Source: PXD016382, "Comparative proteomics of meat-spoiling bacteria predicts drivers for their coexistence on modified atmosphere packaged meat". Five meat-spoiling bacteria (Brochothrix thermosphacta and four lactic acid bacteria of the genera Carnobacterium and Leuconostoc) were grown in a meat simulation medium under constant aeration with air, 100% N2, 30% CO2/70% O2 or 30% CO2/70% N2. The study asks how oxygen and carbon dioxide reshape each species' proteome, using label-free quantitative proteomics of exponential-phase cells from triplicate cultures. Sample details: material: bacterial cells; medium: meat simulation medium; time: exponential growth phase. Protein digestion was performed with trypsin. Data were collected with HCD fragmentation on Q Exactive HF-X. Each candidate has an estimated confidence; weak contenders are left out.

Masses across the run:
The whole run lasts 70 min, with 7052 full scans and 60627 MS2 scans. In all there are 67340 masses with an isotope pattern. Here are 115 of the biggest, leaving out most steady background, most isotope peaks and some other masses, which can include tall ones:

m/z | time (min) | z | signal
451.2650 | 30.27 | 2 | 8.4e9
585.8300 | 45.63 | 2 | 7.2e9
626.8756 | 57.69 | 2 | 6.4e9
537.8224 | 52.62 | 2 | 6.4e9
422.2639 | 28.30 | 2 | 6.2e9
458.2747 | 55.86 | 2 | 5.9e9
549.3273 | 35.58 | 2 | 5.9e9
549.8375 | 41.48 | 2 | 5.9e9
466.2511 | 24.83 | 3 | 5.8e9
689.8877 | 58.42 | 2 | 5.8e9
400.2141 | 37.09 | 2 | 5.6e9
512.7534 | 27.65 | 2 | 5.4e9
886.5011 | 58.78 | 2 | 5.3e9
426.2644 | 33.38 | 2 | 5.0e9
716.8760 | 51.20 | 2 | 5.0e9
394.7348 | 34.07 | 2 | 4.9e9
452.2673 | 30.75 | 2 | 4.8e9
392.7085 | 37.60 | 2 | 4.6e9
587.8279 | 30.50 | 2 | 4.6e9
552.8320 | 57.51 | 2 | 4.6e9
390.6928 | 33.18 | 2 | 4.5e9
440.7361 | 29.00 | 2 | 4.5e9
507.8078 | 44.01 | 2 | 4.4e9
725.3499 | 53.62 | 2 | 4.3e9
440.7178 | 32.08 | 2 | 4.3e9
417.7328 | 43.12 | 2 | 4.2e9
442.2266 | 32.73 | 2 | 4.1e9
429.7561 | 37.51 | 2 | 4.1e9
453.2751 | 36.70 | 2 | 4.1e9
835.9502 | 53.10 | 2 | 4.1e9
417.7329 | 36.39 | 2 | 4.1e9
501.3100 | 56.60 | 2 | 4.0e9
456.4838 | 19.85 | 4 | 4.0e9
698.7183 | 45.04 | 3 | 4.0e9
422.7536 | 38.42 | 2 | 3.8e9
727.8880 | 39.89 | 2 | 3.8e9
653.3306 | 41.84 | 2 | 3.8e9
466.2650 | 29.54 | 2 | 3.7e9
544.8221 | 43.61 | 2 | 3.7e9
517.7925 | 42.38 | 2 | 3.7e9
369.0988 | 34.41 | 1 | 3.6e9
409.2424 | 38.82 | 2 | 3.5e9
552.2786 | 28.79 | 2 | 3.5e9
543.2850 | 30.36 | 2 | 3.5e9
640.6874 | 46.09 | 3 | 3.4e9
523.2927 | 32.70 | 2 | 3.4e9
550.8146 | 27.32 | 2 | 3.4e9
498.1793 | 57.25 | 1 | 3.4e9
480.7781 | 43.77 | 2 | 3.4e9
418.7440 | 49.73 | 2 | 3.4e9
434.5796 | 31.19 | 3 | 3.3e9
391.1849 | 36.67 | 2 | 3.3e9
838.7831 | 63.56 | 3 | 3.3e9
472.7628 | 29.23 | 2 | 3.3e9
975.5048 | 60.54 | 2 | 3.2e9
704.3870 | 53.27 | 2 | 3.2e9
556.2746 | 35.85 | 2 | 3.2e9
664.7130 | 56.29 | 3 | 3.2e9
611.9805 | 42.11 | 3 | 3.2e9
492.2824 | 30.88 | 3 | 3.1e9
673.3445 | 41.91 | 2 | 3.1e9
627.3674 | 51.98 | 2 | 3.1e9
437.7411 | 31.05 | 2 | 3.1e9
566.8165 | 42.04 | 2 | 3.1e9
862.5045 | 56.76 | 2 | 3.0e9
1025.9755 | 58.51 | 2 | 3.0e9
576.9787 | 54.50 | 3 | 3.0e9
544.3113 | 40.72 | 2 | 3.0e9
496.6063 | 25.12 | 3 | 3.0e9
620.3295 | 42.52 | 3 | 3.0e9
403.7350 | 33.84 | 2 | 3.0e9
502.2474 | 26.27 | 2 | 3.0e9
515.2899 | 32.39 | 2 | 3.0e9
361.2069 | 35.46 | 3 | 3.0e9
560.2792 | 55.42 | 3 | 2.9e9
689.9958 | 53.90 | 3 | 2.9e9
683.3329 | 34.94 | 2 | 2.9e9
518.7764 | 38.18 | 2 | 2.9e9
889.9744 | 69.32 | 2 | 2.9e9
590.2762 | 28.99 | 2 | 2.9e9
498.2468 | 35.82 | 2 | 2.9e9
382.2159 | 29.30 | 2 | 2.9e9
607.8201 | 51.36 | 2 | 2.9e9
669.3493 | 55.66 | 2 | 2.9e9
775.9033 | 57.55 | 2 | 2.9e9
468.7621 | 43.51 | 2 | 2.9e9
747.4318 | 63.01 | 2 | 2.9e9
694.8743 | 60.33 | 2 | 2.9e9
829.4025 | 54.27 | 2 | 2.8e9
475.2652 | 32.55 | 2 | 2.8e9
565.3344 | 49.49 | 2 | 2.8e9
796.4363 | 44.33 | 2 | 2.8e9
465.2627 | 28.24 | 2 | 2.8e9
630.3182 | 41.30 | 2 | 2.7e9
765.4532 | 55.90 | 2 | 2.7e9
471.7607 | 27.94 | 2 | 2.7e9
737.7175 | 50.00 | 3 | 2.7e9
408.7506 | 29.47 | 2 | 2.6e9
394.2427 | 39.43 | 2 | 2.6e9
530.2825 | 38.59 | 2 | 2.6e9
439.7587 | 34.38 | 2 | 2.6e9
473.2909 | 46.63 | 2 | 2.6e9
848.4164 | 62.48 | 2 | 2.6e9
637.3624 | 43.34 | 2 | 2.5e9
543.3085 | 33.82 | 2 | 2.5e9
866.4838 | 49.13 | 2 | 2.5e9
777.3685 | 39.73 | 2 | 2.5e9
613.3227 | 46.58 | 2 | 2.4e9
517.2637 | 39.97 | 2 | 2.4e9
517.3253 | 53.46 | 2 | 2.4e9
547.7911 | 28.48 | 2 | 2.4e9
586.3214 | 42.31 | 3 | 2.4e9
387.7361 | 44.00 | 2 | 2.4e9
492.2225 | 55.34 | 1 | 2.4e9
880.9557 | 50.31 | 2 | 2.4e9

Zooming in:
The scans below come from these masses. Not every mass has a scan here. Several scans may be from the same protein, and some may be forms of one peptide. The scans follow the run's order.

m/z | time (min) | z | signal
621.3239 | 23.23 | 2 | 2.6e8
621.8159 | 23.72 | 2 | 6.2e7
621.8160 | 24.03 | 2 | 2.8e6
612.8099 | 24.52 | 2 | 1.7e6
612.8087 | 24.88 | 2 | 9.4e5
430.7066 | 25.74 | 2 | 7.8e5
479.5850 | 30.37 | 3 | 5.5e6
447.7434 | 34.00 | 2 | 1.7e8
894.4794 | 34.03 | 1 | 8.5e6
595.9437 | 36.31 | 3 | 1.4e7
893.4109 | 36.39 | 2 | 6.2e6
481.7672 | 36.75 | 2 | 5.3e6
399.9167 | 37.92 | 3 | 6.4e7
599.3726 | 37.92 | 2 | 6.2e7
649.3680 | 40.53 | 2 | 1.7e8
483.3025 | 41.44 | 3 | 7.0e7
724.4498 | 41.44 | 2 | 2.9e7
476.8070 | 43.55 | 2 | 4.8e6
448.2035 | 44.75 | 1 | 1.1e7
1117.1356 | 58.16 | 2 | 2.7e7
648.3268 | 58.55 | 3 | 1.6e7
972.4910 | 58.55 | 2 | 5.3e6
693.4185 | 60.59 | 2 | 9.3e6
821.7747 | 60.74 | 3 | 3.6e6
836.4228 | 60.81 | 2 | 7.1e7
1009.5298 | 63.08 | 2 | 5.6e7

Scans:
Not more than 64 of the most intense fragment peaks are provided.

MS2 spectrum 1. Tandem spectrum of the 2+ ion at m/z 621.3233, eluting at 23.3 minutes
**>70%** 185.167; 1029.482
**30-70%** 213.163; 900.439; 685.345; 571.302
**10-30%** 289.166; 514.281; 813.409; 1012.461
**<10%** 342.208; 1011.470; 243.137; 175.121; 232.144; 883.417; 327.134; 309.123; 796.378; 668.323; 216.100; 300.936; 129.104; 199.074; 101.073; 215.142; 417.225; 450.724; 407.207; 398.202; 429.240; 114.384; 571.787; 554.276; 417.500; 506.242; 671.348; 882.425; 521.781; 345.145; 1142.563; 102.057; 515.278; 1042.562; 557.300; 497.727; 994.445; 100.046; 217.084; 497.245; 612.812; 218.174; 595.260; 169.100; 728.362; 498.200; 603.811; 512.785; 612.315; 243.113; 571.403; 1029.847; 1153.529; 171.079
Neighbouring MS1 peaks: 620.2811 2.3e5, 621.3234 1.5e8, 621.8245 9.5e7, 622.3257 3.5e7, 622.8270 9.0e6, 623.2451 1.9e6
Ion assignments:
immonium Q	101.07
immonium E	102.06
y1	175.12
a2	185.17
int(ES-H2O)	199.07
b2	213.16
int(IE-CO)	215.14
int(SQ)	216.10
int(ES)	217.08
y2	232.14
int(QN)	243.11
int(IE)	243.14
y3	289.17
int(ESQ-H2O)	327.13
b3	342.21
int(ESQ)	345.15
y8++	407.21
y4	417.23
b4	429.24
y9++	450.72
y10-H2O++	506.24
y5	514.28
y6-NH3	554.28
b5	557.30
y6	571.30
y11++	571.79
p-H2O++	612.32
p-NH3++	612.81
y7-NH3	668.32
b6	671.35
y7	685.35
b7	728.36
y8-NH3	796.38
y8	813.41
y9-H2O	882.43
y9-NH3	883.42
y9	900.44
y10-H2O	1011.47
y10-NH3	1012.46
y10	1029.48
y11	1142.56
Proposed peptides:
  VIESQNGPQGGR (99%)
Protein: S-ribosylhomocysteine lyase (luxS, A0AB35G1I3)

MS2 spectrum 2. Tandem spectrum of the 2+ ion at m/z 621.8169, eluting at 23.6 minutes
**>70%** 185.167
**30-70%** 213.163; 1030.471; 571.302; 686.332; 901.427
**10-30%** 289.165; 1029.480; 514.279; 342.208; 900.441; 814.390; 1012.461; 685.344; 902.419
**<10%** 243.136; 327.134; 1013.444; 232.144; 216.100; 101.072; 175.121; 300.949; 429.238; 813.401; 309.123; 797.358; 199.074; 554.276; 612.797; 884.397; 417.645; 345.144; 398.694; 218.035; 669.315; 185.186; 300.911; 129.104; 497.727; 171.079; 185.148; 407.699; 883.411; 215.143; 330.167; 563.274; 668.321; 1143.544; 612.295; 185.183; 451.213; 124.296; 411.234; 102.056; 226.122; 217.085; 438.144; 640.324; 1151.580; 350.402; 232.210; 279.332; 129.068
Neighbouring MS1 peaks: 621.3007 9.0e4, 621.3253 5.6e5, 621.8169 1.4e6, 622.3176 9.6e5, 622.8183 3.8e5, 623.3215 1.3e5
Against scan 1, the neutral mass is about 0.99 Da heavier. Recurring here: scan 1's b2, b3, b4, y1, y2, y3, y5 and y6. Shifted by that mass, divided by the ion's charge: that scan's y7 to 686.33, y8 to 814.39, y8++ to 407.70, y9 to 901.43, y9++ to 451.21.
Ion assignments:
immonium Q	101.07
immonium E	102.06
y1	175.12
a2	185.17
int(ES-H2O)	199.07
b2	213.16
int(IE-CO)	215.14
int(SQ)	216.10
int(ES)	217.09
int(PQ)	226.12
y2	232.14
int(IE)	243.14
y3	289.17
int(ESQ-H2O)	327.13
b3	342.21
int(ESQ)	345.14
y8++	407.70
b4-H2O	411.23
b4	429.24
y9++	451.21
y5	514.28
y6-NH3	554.28
y11-H2O++	563.27
y6	571.30
y7	686.33
y8-NH3	797.36
y8	814.39
y9-H2O	883.41
y9-NH3	884.40
y9	901.43
y10-H2O	1012.46
y10-NH3	1013.44
y10	1030.47
y11	1143.54
Proposed peptides:
  VIESQN[Deamidated]GPQGGR (99%)
Protein: S-ribosylhomocysteine lyase (luxS, A0AB35G1I3)

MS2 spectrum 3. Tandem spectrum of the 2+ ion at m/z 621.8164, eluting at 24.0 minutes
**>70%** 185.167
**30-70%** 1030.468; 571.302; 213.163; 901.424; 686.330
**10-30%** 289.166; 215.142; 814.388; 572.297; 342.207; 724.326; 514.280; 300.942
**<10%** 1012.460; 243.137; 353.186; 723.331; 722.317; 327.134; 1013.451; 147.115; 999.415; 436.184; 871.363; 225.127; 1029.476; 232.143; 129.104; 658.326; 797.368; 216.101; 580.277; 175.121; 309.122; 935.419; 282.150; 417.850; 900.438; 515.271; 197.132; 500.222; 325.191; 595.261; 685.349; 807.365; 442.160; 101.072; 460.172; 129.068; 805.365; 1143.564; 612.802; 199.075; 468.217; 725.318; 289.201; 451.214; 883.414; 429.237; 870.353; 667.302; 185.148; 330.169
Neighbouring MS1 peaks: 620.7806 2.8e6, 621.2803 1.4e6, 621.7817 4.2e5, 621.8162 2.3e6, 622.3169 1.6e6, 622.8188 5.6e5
The same precursor as scan 2 and at about the same time. Shared peaks include that scan's y3, y5, y6, y7, y8, y9, y9++ and y10.
Ion assignments:
immonium Q	101.07
y1	175.12
a2	185.17
b2	213.16
int(IE-CO)	215.14
int(SQ)	216.10
int(IE-H2O)	225.13
y2	232.14
int(IE)	243.14
y3	289.17
int(IES)	330.17
b3	342.21
b4	429.24
y9++	451.21
int(ESQN[Deamidated])	460.17
y5	514.28
y6	571.30
y7	686.33
y8-NH3	797.37
y8	814.39
y9-H2O	883.41
y9	901.42
y10-H2O	1012.46
y10-NH3	1013.45
y10	1030.47
Proposed peptides:
  VIESQN[Deamidated]GPQGGR (99%)
Protein: S-ribosylhomocysteine lyase (luxS, A0AB35G1I3)

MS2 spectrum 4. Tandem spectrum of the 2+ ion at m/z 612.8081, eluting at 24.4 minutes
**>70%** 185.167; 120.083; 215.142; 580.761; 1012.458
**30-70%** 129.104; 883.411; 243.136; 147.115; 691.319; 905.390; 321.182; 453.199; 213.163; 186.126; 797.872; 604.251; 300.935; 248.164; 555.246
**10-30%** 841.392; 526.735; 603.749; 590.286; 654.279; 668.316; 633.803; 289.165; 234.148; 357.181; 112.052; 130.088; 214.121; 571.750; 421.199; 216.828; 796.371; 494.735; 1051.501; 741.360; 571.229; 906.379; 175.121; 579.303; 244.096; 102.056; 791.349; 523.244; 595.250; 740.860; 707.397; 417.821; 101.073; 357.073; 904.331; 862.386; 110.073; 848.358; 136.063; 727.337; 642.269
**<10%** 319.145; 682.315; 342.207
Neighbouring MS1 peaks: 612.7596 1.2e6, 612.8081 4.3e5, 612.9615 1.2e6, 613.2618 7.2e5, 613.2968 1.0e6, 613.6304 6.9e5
Ion assignments:
immonium Q	101.07
immonium E	102.06
y1	175.12
a2	185.17
b2	213.16
y3	289.17
b3	342.21
y7	668.32
y8	796.37
y9	883.41
y10	1012.46
Proposed peptides:
  VIESQN[Ammonia-loss]GPQGGR (45%)
  VIESQNGPQ[Ammonia-loss]GGR (20%)
The fragments leave the site open.
Protein: S-ribosylhomocysteine lyase (luxS, A0AB35G1I3), if the peptide is right

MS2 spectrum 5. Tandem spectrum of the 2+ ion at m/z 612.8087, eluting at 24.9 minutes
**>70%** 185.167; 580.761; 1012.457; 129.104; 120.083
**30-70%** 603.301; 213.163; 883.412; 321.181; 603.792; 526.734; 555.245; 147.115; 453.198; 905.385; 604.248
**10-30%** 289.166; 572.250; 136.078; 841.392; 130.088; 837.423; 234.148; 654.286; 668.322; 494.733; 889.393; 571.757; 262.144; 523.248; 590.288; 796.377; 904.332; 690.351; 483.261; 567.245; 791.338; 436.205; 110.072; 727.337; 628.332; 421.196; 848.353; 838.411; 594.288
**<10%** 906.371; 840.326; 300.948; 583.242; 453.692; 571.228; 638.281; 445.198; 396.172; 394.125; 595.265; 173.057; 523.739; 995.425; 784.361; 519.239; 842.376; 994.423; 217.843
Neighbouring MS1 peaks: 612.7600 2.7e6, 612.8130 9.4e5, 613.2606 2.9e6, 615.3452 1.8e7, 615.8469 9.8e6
Ion assignments:
a2	185.17
b2	213.16
y3	289.17
y7	668.32
y8	796.38
y9	883.41
y10-NH3	995.43
y10	1012.46
Proposed peptides:
  VIESQN[Ammonia-loss]GPQGGR (25%)
  VIESQNGPQ[Ammonia-loss]GGR (10%)
The fragments leave the site open.
Protein: S-ribosylhomocysteine lyase (luxS, A0AB35G1I3), if the peptide is right

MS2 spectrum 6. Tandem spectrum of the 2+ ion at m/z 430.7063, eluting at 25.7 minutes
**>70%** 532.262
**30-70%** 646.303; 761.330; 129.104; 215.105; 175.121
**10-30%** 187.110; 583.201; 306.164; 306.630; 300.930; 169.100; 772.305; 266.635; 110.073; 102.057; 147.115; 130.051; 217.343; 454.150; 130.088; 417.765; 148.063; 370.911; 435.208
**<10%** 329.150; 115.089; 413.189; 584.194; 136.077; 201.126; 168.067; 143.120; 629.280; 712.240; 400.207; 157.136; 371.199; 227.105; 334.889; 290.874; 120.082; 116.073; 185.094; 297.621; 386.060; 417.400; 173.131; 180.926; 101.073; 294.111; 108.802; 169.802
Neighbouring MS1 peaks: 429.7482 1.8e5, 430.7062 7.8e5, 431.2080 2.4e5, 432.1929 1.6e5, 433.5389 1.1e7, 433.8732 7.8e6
Ion assignments:
immonium E	102.06
y1	175.12
a2	187.11
b2	215.11
int(PE)	227.11
y4++	266.64
y2	306.16
b3	329.15
y3	435.21
y4	532.26
y5-NH3	629.28
y5	646.30
y6	761.33
Proposed peptides:
  VDNPEMR (99%)
Protein: GTPase Der (der, A0AB35G1F9)

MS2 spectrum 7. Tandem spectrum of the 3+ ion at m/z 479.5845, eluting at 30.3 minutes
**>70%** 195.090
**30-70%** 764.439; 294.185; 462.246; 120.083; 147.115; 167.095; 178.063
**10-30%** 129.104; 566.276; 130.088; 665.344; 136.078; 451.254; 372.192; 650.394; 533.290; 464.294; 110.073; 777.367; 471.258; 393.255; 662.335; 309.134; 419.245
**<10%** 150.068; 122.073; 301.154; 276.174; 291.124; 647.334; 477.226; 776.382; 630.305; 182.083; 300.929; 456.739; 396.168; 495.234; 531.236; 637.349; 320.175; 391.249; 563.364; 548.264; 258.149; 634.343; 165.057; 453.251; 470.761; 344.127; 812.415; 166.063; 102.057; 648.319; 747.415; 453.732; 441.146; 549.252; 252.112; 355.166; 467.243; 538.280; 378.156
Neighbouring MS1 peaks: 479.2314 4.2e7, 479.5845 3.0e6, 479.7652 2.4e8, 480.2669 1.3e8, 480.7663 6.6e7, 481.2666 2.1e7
Ion assignments: none
Proposed peptides: no reliable match

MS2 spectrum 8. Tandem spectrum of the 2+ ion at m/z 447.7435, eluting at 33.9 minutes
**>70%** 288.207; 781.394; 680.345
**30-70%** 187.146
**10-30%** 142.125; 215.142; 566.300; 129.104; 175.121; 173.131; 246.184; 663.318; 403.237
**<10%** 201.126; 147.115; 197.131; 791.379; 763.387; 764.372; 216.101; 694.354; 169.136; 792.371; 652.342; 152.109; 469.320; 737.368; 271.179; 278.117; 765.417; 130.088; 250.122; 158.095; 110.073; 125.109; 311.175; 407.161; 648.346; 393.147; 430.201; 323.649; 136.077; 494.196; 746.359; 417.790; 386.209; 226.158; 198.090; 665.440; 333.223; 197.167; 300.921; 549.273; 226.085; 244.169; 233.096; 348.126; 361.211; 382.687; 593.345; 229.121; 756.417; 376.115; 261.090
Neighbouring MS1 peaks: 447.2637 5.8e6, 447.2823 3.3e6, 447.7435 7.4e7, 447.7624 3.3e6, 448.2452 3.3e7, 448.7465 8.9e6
Ion assignments:
immonium Y	136.08
y1-NH3	158.10
y1	175.12
a2	187.15
b2-H2O	197.13
int(TN-H2O)	198.09
int(DL-CO)	201.13
b2	215.14
int(TN)	216.10
int(DL)	229.12
int(NY-CO)	250.12
y2-NH3	271.18
int(NY)	278.12
y2	288.21
b3-H2O	311.18
y6-NH3++	382.69
y3-NH3	386.21
int(NYD)	393.15
y3	403.24
int(TNYD)	494.20
y4-NH3	549.27
y4	566.30
y5-NH3	663.32
y5	680.35
y6-H2O	763.39
y6-NH3	764.37
y6	781.39
Proposed peptides:
  ITNYDLR (99%)
Protein: S-ribosylhomocysteine lyase (luxS, A0AB35G1I3)

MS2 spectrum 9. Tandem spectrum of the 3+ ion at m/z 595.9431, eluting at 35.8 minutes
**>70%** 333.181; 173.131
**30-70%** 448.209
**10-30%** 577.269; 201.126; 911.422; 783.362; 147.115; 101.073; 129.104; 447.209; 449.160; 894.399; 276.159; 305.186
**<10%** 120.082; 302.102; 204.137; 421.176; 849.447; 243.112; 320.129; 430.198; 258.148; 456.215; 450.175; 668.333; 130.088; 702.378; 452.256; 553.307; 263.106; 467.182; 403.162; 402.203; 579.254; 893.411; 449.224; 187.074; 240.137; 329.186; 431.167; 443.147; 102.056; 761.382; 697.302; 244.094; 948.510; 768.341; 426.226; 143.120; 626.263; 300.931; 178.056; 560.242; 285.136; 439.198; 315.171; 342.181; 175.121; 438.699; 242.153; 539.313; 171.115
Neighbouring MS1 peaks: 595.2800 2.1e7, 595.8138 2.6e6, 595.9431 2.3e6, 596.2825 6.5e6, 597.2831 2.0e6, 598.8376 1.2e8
Ion assignments:
immonium Q	101.07
immonium E	102.06
immonium F	120.08
y1-H2O	129.10
y1-NH3	130.09
y1	147.12
b2	285.14
b5	626.26
b6	697.30
y7	761.38
b7	768.34
p++	893.41
Proposed peptides:
  HFPDEAAEQEDEGAIK (90%)
Protein: GTPase Der (der, A0AB35G1F9)
Another precursor seems to contribute: GGQVFYLHNR [z=2] - y1 175.12, b3 243.11, b4 342.18, y3 426.23, y4 539.31, y5 702.38, y6 849.45, y7 948.51

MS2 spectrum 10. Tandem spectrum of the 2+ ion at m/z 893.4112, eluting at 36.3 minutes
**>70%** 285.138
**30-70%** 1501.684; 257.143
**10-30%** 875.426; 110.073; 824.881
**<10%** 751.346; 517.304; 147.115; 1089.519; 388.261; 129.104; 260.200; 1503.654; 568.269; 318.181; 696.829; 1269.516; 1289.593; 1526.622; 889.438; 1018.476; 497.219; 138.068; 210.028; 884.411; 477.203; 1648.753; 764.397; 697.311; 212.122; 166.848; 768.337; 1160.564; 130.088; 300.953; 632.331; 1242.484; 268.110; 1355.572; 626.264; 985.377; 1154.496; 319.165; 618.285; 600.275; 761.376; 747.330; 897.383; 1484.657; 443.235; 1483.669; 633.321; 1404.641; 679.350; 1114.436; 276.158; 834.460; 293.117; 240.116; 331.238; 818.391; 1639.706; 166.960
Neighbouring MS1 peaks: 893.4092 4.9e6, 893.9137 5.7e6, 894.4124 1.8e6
Same neutral mass as scan 9, in a different charge state and at about the same time. Recurring here: that scan's b2, b5, b7, y1 and y7.
Ion assignments:
immonium H	110.07
y1-H2O	129.10
y1-NH3	130.09
y1	147.12
a2	257.14
y2	260.20
b2	285.14
y3	331.24
y4	388.26
b4	497.22
y5	517.30
b5	626.26
y6	632.33
y14++	751.35
y7	761.38
b7	768.34
y15++	824.88
p-H2O++	884.41
y8	889.44
b8	897.38
y9	1018.48
y10	1089.52
b10	1154.50
y11	1160.56
b11	1269.52
y12	1289.59
y13	1404.64
y14-H2O	1483.67
y14-NH3	1484.66
y14	1501.68
b14	1526.62
b15	1639.71
y15	1648.75
Proposed peptides:
  HFPDEAAEQEDEGAIK (99%)
Protein: GTPase Der (der, A0AB35G1F9)

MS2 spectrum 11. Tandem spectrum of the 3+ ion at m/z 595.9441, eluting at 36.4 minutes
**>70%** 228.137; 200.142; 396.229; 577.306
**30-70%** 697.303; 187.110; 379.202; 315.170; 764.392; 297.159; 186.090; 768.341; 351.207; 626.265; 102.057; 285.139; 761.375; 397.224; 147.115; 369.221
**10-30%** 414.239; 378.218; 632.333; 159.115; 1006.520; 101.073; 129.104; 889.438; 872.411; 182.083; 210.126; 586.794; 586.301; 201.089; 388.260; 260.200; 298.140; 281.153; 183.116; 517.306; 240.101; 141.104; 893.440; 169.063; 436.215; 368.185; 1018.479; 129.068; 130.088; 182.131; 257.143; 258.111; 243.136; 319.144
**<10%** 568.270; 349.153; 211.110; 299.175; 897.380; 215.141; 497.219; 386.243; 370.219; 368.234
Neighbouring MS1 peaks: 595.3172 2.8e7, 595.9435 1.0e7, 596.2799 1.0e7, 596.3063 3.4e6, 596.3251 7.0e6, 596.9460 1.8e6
The same neutral mass as scan 10, in a different charge state and at about the same time. Shared peaks include scan 10's y1, y2, y4, y5, y6, y7, y8 and y9.
Ion assignments:
immonium Q	101.07
immonium E	102.06
y1-H2O	129.10
y1-NH3	130.09
y1	147.12
int(EGA-H2O)	240.10
a2	257.14
int(EGA)	258.11
y2	260.20
b2	285.14
b6++	349.15
y4	388.26
y8-H2O++	436.22
b4	497.22
y5	517.31
b5	626.27
y6	632.33
b6	697.30
y7	761.38
b7	768.34
y8-NH3	872.41
y8	889.44
b8	897.38
y9	1018.48
Proposed peptides:
  HFPDEAAEQEDEGAIK (99%)
Protein: GTPase Der (der, A0AB35G1F9)
Another precursor seems to contribute: GQLEPVYEEK [z=2] - b2 186.09, b3 299.18, y4 568.27, y6 764.39, y7 893.44, y8 1006.52

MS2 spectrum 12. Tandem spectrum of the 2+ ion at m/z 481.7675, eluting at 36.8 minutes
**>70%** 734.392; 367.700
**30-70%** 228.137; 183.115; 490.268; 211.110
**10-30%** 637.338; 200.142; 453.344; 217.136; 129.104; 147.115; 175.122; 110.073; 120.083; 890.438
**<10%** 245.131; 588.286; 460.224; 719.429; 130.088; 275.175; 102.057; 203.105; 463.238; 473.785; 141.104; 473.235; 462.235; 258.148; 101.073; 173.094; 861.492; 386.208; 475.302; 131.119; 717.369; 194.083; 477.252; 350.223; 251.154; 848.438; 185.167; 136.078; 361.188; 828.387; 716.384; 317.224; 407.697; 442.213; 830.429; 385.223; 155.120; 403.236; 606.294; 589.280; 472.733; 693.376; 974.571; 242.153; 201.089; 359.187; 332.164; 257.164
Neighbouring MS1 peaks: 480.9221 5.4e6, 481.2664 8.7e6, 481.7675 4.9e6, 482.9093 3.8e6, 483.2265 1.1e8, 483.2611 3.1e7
Ion assignments:
immonium Q	101.07
immonium F	120.08
y1-H2O	129.10
y1-NH3	130.09
y1	147.12
a2	200.14
b2-NH3	211.11
int(PF-CO)	217.14
b2	228.14
int(PF)	245.13
y2-H2O	257.16
y2-NH3	258.15
y2	275.18
int(PFS)	332.16
y6-NH3++	359.19
y6++	367.70
y3-H2O	385.22
y3-NH3	386.21
y3	403.24
int(PFSQ)	460.22
y4	490.27
int(PFSQQ)	588.29
y5	637.34
y6-H2O	716.38
y6-NH3	717.37
y6	734.39
y7-H2O	830.43
y7	848.44
Proposed peptides:
  LNPFSQQK as its M+1 isotope (99%)
Protein: Undecaprenyl-diphosphatase (uppP, A0AB35FWT9)

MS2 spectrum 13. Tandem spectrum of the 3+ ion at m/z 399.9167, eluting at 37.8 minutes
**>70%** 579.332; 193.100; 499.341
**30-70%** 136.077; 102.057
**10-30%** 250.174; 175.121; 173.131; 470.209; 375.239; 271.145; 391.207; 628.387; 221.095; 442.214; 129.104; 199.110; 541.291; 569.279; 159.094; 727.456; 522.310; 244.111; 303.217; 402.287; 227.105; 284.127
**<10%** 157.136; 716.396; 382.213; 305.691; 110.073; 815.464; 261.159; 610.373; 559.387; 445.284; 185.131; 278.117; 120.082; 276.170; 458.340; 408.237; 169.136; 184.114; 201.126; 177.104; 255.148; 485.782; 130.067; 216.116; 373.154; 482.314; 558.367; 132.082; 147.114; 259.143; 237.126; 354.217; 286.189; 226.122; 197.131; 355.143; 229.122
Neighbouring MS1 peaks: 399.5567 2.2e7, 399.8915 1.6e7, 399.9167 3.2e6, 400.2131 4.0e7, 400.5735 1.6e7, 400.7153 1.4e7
Ion assignments:
y1-H2O	129.10
y1	147.11
y2	261.16
y4	445.28
y5	558.37
Proposed peptides:
  TDKPVVLAINK (90%)
Protein: GTPase Der (der, A0AB35G1F9)
Another precursor seems to contribute: GYGFVTR [z=2] - y1 175.12, b2 221.10, y2 276.17, b3 278.12, y3 375.24, y4 522.31, y5 579.33

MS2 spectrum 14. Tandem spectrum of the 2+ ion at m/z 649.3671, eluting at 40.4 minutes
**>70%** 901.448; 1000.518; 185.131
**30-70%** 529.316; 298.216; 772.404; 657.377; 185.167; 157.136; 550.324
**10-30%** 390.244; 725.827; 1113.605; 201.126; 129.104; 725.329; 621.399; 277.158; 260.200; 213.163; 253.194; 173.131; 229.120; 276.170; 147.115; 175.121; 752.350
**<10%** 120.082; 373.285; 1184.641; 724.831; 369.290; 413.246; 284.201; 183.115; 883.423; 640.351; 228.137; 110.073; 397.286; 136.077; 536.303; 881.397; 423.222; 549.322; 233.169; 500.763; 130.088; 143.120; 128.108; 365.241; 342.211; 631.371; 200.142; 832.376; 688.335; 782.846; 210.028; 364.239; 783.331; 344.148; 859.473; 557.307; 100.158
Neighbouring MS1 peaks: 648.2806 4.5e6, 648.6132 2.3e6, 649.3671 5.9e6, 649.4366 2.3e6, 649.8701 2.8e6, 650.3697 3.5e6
Ion assignments:
a2	157.14
int(VT-CO)	173.13
y1	175.12
int(VT-H2O)	183.12
b2	185.13
int(IV-CO)	185.17
int(VT)	201.13
int(IV)	213.16
int(VE)	229.12
y2	276.17
int(AIV)	284.20
b3	298.22
int(VED)	344.15
a4	369.29
b4	397.29
int(AIVE)	413.25
y9++	500.76
y5	529.32
y10++	557.31
y6	657.38
y7	772.40
y8	901.45
y9	1000.52
y10	1113.61
y11	1184.64
Proposed peptides:
  IAIVEDQPGVTR (99%)
Protein: GTPase Der (der, A0AB35G1F9)

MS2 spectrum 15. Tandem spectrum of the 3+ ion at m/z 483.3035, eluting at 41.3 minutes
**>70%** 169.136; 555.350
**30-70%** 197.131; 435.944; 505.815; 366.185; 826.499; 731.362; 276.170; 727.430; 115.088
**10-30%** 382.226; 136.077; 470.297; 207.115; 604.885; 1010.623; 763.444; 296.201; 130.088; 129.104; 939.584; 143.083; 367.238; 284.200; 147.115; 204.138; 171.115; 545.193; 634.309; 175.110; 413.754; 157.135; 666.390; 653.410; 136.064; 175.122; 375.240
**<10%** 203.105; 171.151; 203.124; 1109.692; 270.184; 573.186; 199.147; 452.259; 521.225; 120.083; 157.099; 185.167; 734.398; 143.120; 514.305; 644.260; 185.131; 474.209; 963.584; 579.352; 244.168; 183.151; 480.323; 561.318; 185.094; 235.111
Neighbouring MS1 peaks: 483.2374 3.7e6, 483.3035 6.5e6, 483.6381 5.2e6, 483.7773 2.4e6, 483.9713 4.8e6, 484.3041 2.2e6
Ion assignments:
a2	115.09
y1-H2O	129.10
y1-NH3	130.09
b2	143.08
y1	147.12
y2	204.14
int(VVA)	270.18
int(VAI)	284.20
int(PVV)	296.20
int(APVV)	367.24
y8++	413.75
y13+++	435.94
y9++	470.30
int(PVVAI)	480.32
y10++	505.82
y5	514.31
y11++	555.35
y12++	604.89
y13++	653.41
y7	727.43
y8	826.50
y9	939.58
y10	1010.62
y11	1109.69
Proposed peptides:
  AAPVVAIVGRPNVGK (99%)
Protein: GTPase Der (der, A0AB35G1F9)

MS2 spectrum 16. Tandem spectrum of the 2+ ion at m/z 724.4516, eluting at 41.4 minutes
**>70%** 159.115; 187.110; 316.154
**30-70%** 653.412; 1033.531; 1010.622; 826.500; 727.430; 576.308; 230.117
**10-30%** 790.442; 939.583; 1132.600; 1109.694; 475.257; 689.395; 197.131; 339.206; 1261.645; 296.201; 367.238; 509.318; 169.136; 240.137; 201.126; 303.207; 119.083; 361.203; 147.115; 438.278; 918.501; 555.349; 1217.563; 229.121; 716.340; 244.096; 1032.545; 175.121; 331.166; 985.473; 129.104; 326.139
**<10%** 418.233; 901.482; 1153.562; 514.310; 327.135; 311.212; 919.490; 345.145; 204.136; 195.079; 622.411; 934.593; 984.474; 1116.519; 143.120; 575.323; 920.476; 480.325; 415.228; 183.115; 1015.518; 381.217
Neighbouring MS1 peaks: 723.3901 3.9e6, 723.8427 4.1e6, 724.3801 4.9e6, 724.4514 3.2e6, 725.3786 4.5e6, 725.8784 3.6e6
The same neutral mass as scan 15, at another charge and at about the same time. Recurring here: that scan's y5, y7, y8, y9, y10, y11, y11++ and y13++.
Ion assignments:
y1-H2O	129.10
y1	147.12
y2-NH3	187.11
y2	204.14
b3	240.14
int(PVV)	296.20
y3	303.21
a4	311.21
b4	339.21
int(APVV)	367.24
b5	438.28
int(PVVAI)	480.33
b6	509.32
y5	514.31
y11++	555.35
y13++	653.41
y7	727.43
y8	826.50
b10	934.59
y9	939.58
y10	1010.62
y11	1109.69
Proposed peptides:
  AAPVVAIVGRPNVGK (99%)
Protein: GTPase Der (der, A0AB35G1F9)

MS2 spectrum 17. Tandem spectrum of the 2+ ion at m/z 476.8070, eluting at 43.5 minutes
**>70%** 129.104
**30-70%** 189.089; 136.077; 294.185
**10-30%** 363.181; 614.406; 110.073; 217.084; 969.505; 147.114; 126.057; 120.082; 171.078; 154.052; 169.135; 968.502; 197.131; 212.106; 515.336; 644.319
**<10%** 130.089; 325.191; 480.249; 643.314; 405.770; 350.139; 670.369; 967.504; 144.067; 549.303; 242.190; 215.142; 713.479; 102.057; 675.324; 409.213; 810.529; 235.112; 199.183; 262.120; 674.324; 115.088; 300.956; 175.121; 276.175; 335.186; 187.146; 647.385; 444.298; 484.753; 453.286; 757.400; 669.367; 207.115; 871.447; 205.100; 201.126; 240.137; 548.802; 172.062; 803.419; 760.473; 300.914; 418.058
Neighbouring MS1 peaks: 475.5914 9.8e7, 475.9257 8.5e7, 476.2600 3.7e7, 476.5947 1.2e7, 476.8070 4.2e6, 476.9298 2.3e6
Against scan 16, the neutral mass is about 495.29 Da lighter. The peaks in common include scan 16's b3. Moved by the same mass, divided by the ion's charge: that scan's y9 to 444.30 (y4 here), y10 to 515.34 (y5 here), y11 to 614.41 (y6 here), y13++ to 405.77 (y8++ here).
Ion assignments:
a2	115.09
y1	175.12
b3	240.14
y8++	405.77
y4	444.30
y5	515.34
y6	614.41
y7	713.48
b9-H2O	760.47
y8	810.53
Proposed peptides:
  AAPVVAIVGR (90%)
Protein: GTPase Der (der, A0AB35G1F9)

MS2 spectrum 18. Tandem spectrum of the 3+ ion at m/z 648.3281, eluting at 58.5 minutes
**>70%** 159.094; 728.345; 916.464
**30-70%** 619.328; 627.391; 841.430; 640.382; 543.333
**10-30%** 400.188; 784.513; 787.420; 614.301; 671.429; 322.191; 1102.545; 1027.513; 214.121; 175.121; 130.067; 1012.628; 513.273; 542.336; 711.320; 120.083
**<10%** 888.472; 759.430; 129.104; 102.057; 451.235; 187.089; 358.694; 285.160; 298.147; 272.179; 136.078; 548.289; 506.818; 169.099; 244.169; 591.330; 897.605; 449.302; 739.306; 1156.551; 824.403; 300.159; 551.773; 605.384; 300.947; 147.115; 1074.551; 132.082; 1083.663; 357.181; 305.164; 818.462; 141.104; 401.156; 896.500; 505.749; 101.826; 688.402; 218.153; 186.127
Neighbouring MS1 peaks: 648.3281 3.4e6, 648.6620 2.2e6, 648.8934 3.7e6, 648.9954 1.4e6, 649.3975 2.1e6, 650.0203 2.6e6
Ion assignments:
immonium E	102.06
immonium F	120.08
immonium Y	136.08
int(AP-CO)	141.10
immonium W	159.09
int(AP)	169.10
y1	175.12
y2-NH3	305.16
y2	322.19
b6++	358.69
y3	451.24
y7-NH3++	505.75
b4	548.29
b9++	551.77
a5	591.33
y4	614.30
b5	619.33
y5-NH3	711.32
y5	728.35
a7	759.43
b7	787.42
y6-NH3	824.40
y6	841.43
a8	888.47
b8	916.46
y7	1027.51
a9	1074.55
b9	1102.55
y8	1156.55
Proposed peptides:
  DRLYAPAEWLNYEFR (99%)
Protein: GTPase Der (der, A0AB35G1F9)

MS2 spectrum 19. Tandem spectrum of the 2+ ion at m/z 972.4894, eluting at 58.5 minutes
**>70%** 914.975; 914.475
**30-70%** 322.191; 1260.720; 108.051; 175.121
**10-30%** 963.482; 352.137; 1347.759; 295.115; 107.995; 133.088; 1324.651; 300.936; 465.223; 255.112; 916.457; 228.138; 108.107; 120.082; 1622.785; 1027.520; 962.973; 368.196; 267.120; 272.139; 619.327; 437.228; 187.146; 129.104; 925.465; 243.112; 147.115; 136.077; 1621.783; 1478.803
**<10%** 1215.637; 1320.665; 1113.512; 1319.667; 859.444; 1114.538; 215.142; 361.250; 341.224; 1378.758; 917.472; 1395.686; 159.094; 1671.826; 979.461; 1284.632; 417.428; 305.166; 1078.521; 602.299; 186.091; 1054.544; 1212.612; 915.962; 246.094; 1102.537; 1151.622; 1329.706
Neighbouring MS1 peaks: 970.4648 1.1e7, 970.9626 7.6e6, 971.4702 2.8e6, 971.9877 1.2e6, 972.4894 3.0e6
Ion assignments:
immonium F	120.08
immonium Y	136.08
immonium W	159.09
y1	175.12
b2-NH3	255.11
b2	272.14
y2-NH3	305.17
y2	322.19
b3-NH3	368.20
b5-NH3	602.30
b5	619.33
y14++	914.48
y14++ isotope	914.98
b8	916.46
p-H2O++	962.97
p-NH3++	963.48
y7	1027.52
b9	1102.54
b10	1215.64
y10	1324.65
y11	1395.69
b13	1621.78
b13 isotope	1622.79
y13	1671.83
Proposed peptides:
  DRLYAPAEWLNYEFR as its M+1 isotope (99%)
Protein: GTPase Der (der, A0AB35G1F9)

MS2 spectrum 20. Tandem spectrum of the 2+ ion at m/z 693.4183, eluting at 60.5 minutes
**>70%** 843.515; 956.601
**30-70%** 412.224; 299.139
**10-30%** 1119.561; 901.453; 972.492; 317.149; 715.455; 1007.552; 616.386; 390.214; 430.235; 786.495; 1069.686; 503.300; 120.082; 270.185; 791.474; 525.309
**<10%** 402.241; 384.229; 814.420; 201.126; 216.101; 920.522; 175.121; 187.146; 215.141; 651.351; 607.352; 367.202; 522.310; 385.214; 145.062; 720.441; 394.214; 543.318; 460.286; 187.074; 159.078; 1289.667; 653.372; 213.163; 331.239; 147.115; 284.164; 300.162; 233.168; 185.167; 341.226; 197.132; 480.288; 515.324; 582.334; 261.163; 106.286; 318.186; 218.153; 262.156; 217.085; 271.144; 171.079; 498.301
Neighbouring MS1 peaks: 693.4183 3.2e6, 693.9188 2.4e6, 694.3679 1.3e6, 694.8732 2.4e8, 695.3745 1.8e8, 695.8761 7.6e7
Ion assignments:
b2	145.06
int(AS)	159.08
y1	175.12
int(VI-CO)	185.17
int(TI-CO)	187.15
int(TI-H2O)	197.13
int(VI)	213.16
int(TI)	215.14
b3	216.10
y2	262.16
b4-H2O	299.14
b4	317.15
int(LGAV)	341.23
y4	390.21
a5	402.24
b5-H2O	412.22
b5	430.24
y5	503.30
a6	515.32
b6-H2O	525.31
b6	543.32
b7-H2O	582.33
y6	616.39
b8-H2O	653.37
y7	715.46
y8	786.50
y9	843.52
y10	956.60
y11	1069.69
Proposed peptides:
  SGATILGAVILGASR (99%)
Protein: Undecaprenyl-diphosphatase (uppP, A0AB35FWT9)

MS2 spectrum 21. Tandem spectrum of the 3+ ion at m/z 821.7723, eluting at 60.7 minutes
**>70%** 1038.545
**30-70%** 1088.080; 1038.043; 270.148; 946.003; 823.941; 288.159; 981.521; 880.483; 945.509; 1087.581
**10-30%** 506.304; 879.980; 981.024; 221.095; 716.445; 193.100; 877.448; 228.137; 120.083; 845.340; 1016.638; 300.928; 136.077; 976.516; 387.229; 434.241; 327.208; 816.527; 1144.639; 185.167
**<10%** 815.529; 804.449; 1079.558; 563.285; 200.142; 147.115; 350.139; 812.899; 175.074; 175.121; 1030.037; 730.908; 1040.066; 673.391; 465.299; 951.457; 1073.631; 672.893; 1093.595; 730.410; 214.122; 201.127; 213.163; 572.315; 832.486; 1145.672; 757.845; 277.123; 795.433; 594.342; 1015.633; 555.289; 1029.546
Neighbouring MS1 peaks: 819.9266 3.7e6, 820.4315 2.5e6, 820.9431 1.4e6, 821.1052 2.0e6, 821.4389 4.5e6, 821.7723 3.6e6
Ion assignments:
b2	175.07
y1	175.12
b3-H2O	270.15
b3	288.16
int(IVN)	327.21
b4	387.23
y4	434.24
b6-NH3	555.29
y5	563.29
b6	572.32
y12++	672.89
y12++ isotope	673.39
y13++	730.41
y13++ isotope	730.91
y8	877.45
y16++	879.98
y16++ isotope	880.48
y17++	945.51
y17++ isotope	946.00
y9	976.52
y18++	981.02
y18++ isotope	981.52
y19++	1038.04
y19++ isotope	1038.55
y20++	1087.58
y20++ isotope	1088.08
Proposed peptides:
  SSIVNAMLGEDRVIVSNIEGTTR as its M+2 isotope (98%)
Protein: GTPase Der (der, A0AB35G1F9)

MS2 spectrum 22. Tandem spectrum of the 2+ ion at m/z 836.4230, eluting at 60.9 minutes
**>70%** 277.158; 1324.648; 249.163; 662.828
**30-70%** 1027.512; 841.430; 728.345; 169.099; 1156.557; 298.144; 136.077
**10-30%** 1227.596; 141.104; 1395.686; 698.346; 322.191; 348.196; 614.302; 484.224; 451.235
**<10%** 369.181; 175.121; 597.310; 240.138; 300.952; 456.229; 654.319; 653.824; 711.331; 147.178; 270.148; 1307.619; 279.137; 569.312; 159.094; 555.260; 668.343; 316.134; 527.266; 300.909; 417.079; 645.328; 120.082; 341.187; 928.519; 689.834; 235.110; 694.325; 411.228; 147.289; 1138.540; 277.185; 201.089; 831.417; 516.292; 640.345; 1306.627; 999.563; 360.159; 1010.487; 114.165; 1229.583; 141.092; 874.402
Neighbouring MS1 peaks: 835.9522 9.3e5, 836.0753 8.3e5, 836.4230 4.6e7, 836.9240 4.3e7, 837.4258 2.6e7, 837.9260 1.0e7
Against scan 18, the neutral mass is about 271.13 Da lighter. The peaks in common include that scan's y1, y2, y3, y4, y5, y6, y7 and y8. Shifted by that mass: that scan's b4 to 277.16 (b2 here), b5 to 348.20 (b3 here), b7 to 516.29 (b5 here), b8 to 645.33 (b6 here), b9 to 831.42 (b7 here).
Ion assignments:
immonium F	120.08
immonium Y	136.08
int(AP-CO)	141.10
immonium W	159.09
int(AP)	169.10
y1	175.12
int(AE)	201.09
int(YA)	235.11
int(APA)	240.14
a2	249.16
b2	277.16
int(PAE)	298.14
int(EW)	316.13
y2	322.19
b3	348.20
int(APAE)	369.18
y3	451.24
int(PAEW)	484.22
b5	516.29
int(PAEWL)	597.31
y4	614.30
b6	645.33
y10-H2O++	653.82
y10-NH3++	654.32
y10++	662.83
y11-NH3++	689.83
y11++	698.35
y5	728.35
b7	831.42
y6	841.43
y7-NH3	1010.49
y7	1027.51
y8-H2O	1138.54
y8	1156.56
y9	1227.60
y10-H2O	1306.63
y10-NH3	1307.62
y10	1324.65
y11	1395.69
Proposed peptides:
  LYAPAEWLNYEFR (99%)
Protein: GTPase Der (der, A0AB35G1F9)

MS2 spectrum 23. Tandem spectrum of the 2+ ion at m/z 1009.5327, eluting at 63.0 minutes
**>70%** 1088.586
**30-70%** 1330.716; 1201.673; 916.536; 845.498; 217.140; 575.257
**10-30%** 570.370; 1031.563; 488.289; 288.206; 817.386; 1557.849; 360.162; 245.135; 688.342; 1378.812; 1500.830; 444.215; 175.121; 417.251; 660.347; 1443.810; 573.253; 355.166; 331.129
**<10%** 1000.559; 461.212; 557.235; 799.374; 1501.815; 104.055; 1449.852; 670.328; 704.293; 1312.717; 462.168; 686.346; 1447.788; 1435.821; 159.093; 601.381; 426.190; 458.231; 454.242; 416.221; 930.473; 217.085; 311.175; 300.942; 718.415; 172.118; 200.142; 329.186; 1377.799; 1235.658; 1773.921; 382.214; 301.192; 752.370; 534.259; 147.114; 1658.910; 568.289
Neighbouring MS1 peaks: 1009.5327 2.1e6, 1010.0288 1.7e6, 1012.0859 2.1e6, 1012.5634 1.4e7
Ion assignments:
immonium M	104.06
y1	175.12
int(DT)	217.09
a2	217.14
b2	245.14
y2	288.21
int(TGGI)	329.19
int(DTGG)	331.13
b3	360.16
y3	417.25
b4	461.21
y4	488.29
b6	575.26
a7	660.35
b7-H2O	670.33
b7	688.34
b8-H2O	799.37
b8	817.39
y7	845.50
y8	916.54
b9	930.47
y9	1031.56
y10	1088.59
y11	1201.67
y12-H2O	1312.72
y12	1330.72
y13	1443.81
y14	1500.83
y15	1557.85
y16	1658.91
y17	1773.92
Proposed peptides:
  MIDTGGIELGDAPFLAEIR (99%)
Protein: GTPase Der (der, A0AB35G1F9)

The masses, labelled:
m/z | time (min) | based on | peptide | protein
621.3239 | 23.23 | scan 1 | VIESQNGPQGGR | luxS
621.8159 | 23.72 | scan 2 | VIESQN[Deamidated]GPQGGR | luxS
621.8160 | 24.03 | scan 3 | VIESQN[Deamidated]GPQGGR | luxS
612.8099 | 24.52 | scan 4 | VIESQN[Ammonia-loss]GPQGGR (only a guess) | luxS, if the peptide is right
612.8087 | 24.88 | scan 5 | VIESQN[Ammonia-loss]GPQGGR (only a guess) | luxS, if the peptide is right
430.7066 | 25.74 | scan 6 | VDNPEMR | der
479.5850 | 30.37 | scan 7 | unknown | -
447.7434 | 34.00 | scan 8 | ITNYDLR | luxS
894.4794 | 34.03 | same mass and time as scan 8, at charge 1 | ITNYDLR | luxS
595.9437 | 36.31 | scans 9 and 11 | HFPDEAAEQEDEGAIK | der
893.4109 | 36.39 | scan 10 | HFPDEAAEQEDEGAIK | der
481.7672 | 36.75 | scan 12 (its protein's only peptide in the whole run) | LNPFSQQK as its M+1 isotope | uppP (rests on one peptide)
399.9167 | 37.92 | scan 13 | TDKPVVLAINK | der
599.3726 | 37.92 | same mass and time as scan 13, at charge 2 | TDKPVVLAINK | der
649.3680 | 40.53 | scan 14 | IAIVEDQPGVTR | der
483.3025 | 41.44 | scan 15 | AAPVVAIVGRPNVGK | der
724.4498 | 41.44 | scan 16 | AAPVVAIVGRPNVGK | der
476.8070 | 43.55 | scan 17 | AAPVVAIVGR | der
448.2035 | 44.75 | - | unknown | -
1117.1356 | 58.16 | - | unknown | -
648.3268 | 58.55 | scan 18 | DRLYAPAEWLNYEFR | der
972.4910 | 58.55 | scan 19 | DRLYAPAEWLNYEFR as its M+1 isotope | der
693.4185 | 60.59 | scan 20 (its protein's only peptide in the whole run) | SGATILGAVILGASR | uppP (rests on one peptide)
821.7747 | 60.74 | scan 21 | SSIVNAMLGEDRVIVSNIEGTTR as its M+2 isotope | der
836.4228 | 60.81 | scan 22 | LYAPAEWLNYEFR | der
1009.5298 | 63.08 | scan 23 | MIDTGGIELGDAPFLAEIR | der

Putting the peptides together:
- Scans 1, 2, 3 and 8: 2 peptides of S-ribosylhomocysteine lyase (luxS, A0AB35G1I3). These scans cover residues 23-41 of its 158 residues. Scans 4 and 5 may belong here too.
- Scans 6, 9, 10, 11, 13, 14, 15, 16, 17, 18, 19, 21, 22 and 23: 10 peptides of GTPase Der (der, A0AB35G1F9). These scans cover residues 2-16, 28-73, 110-127, 162-177 and 189-211 of its 437 residues.
- Scans 12 and 20: 2 peptides of Undecaprenyl-diphosphatase (uppP, A0AB35FWT9). These scans cover residues 71-78 and 175-189 of its 281 residues.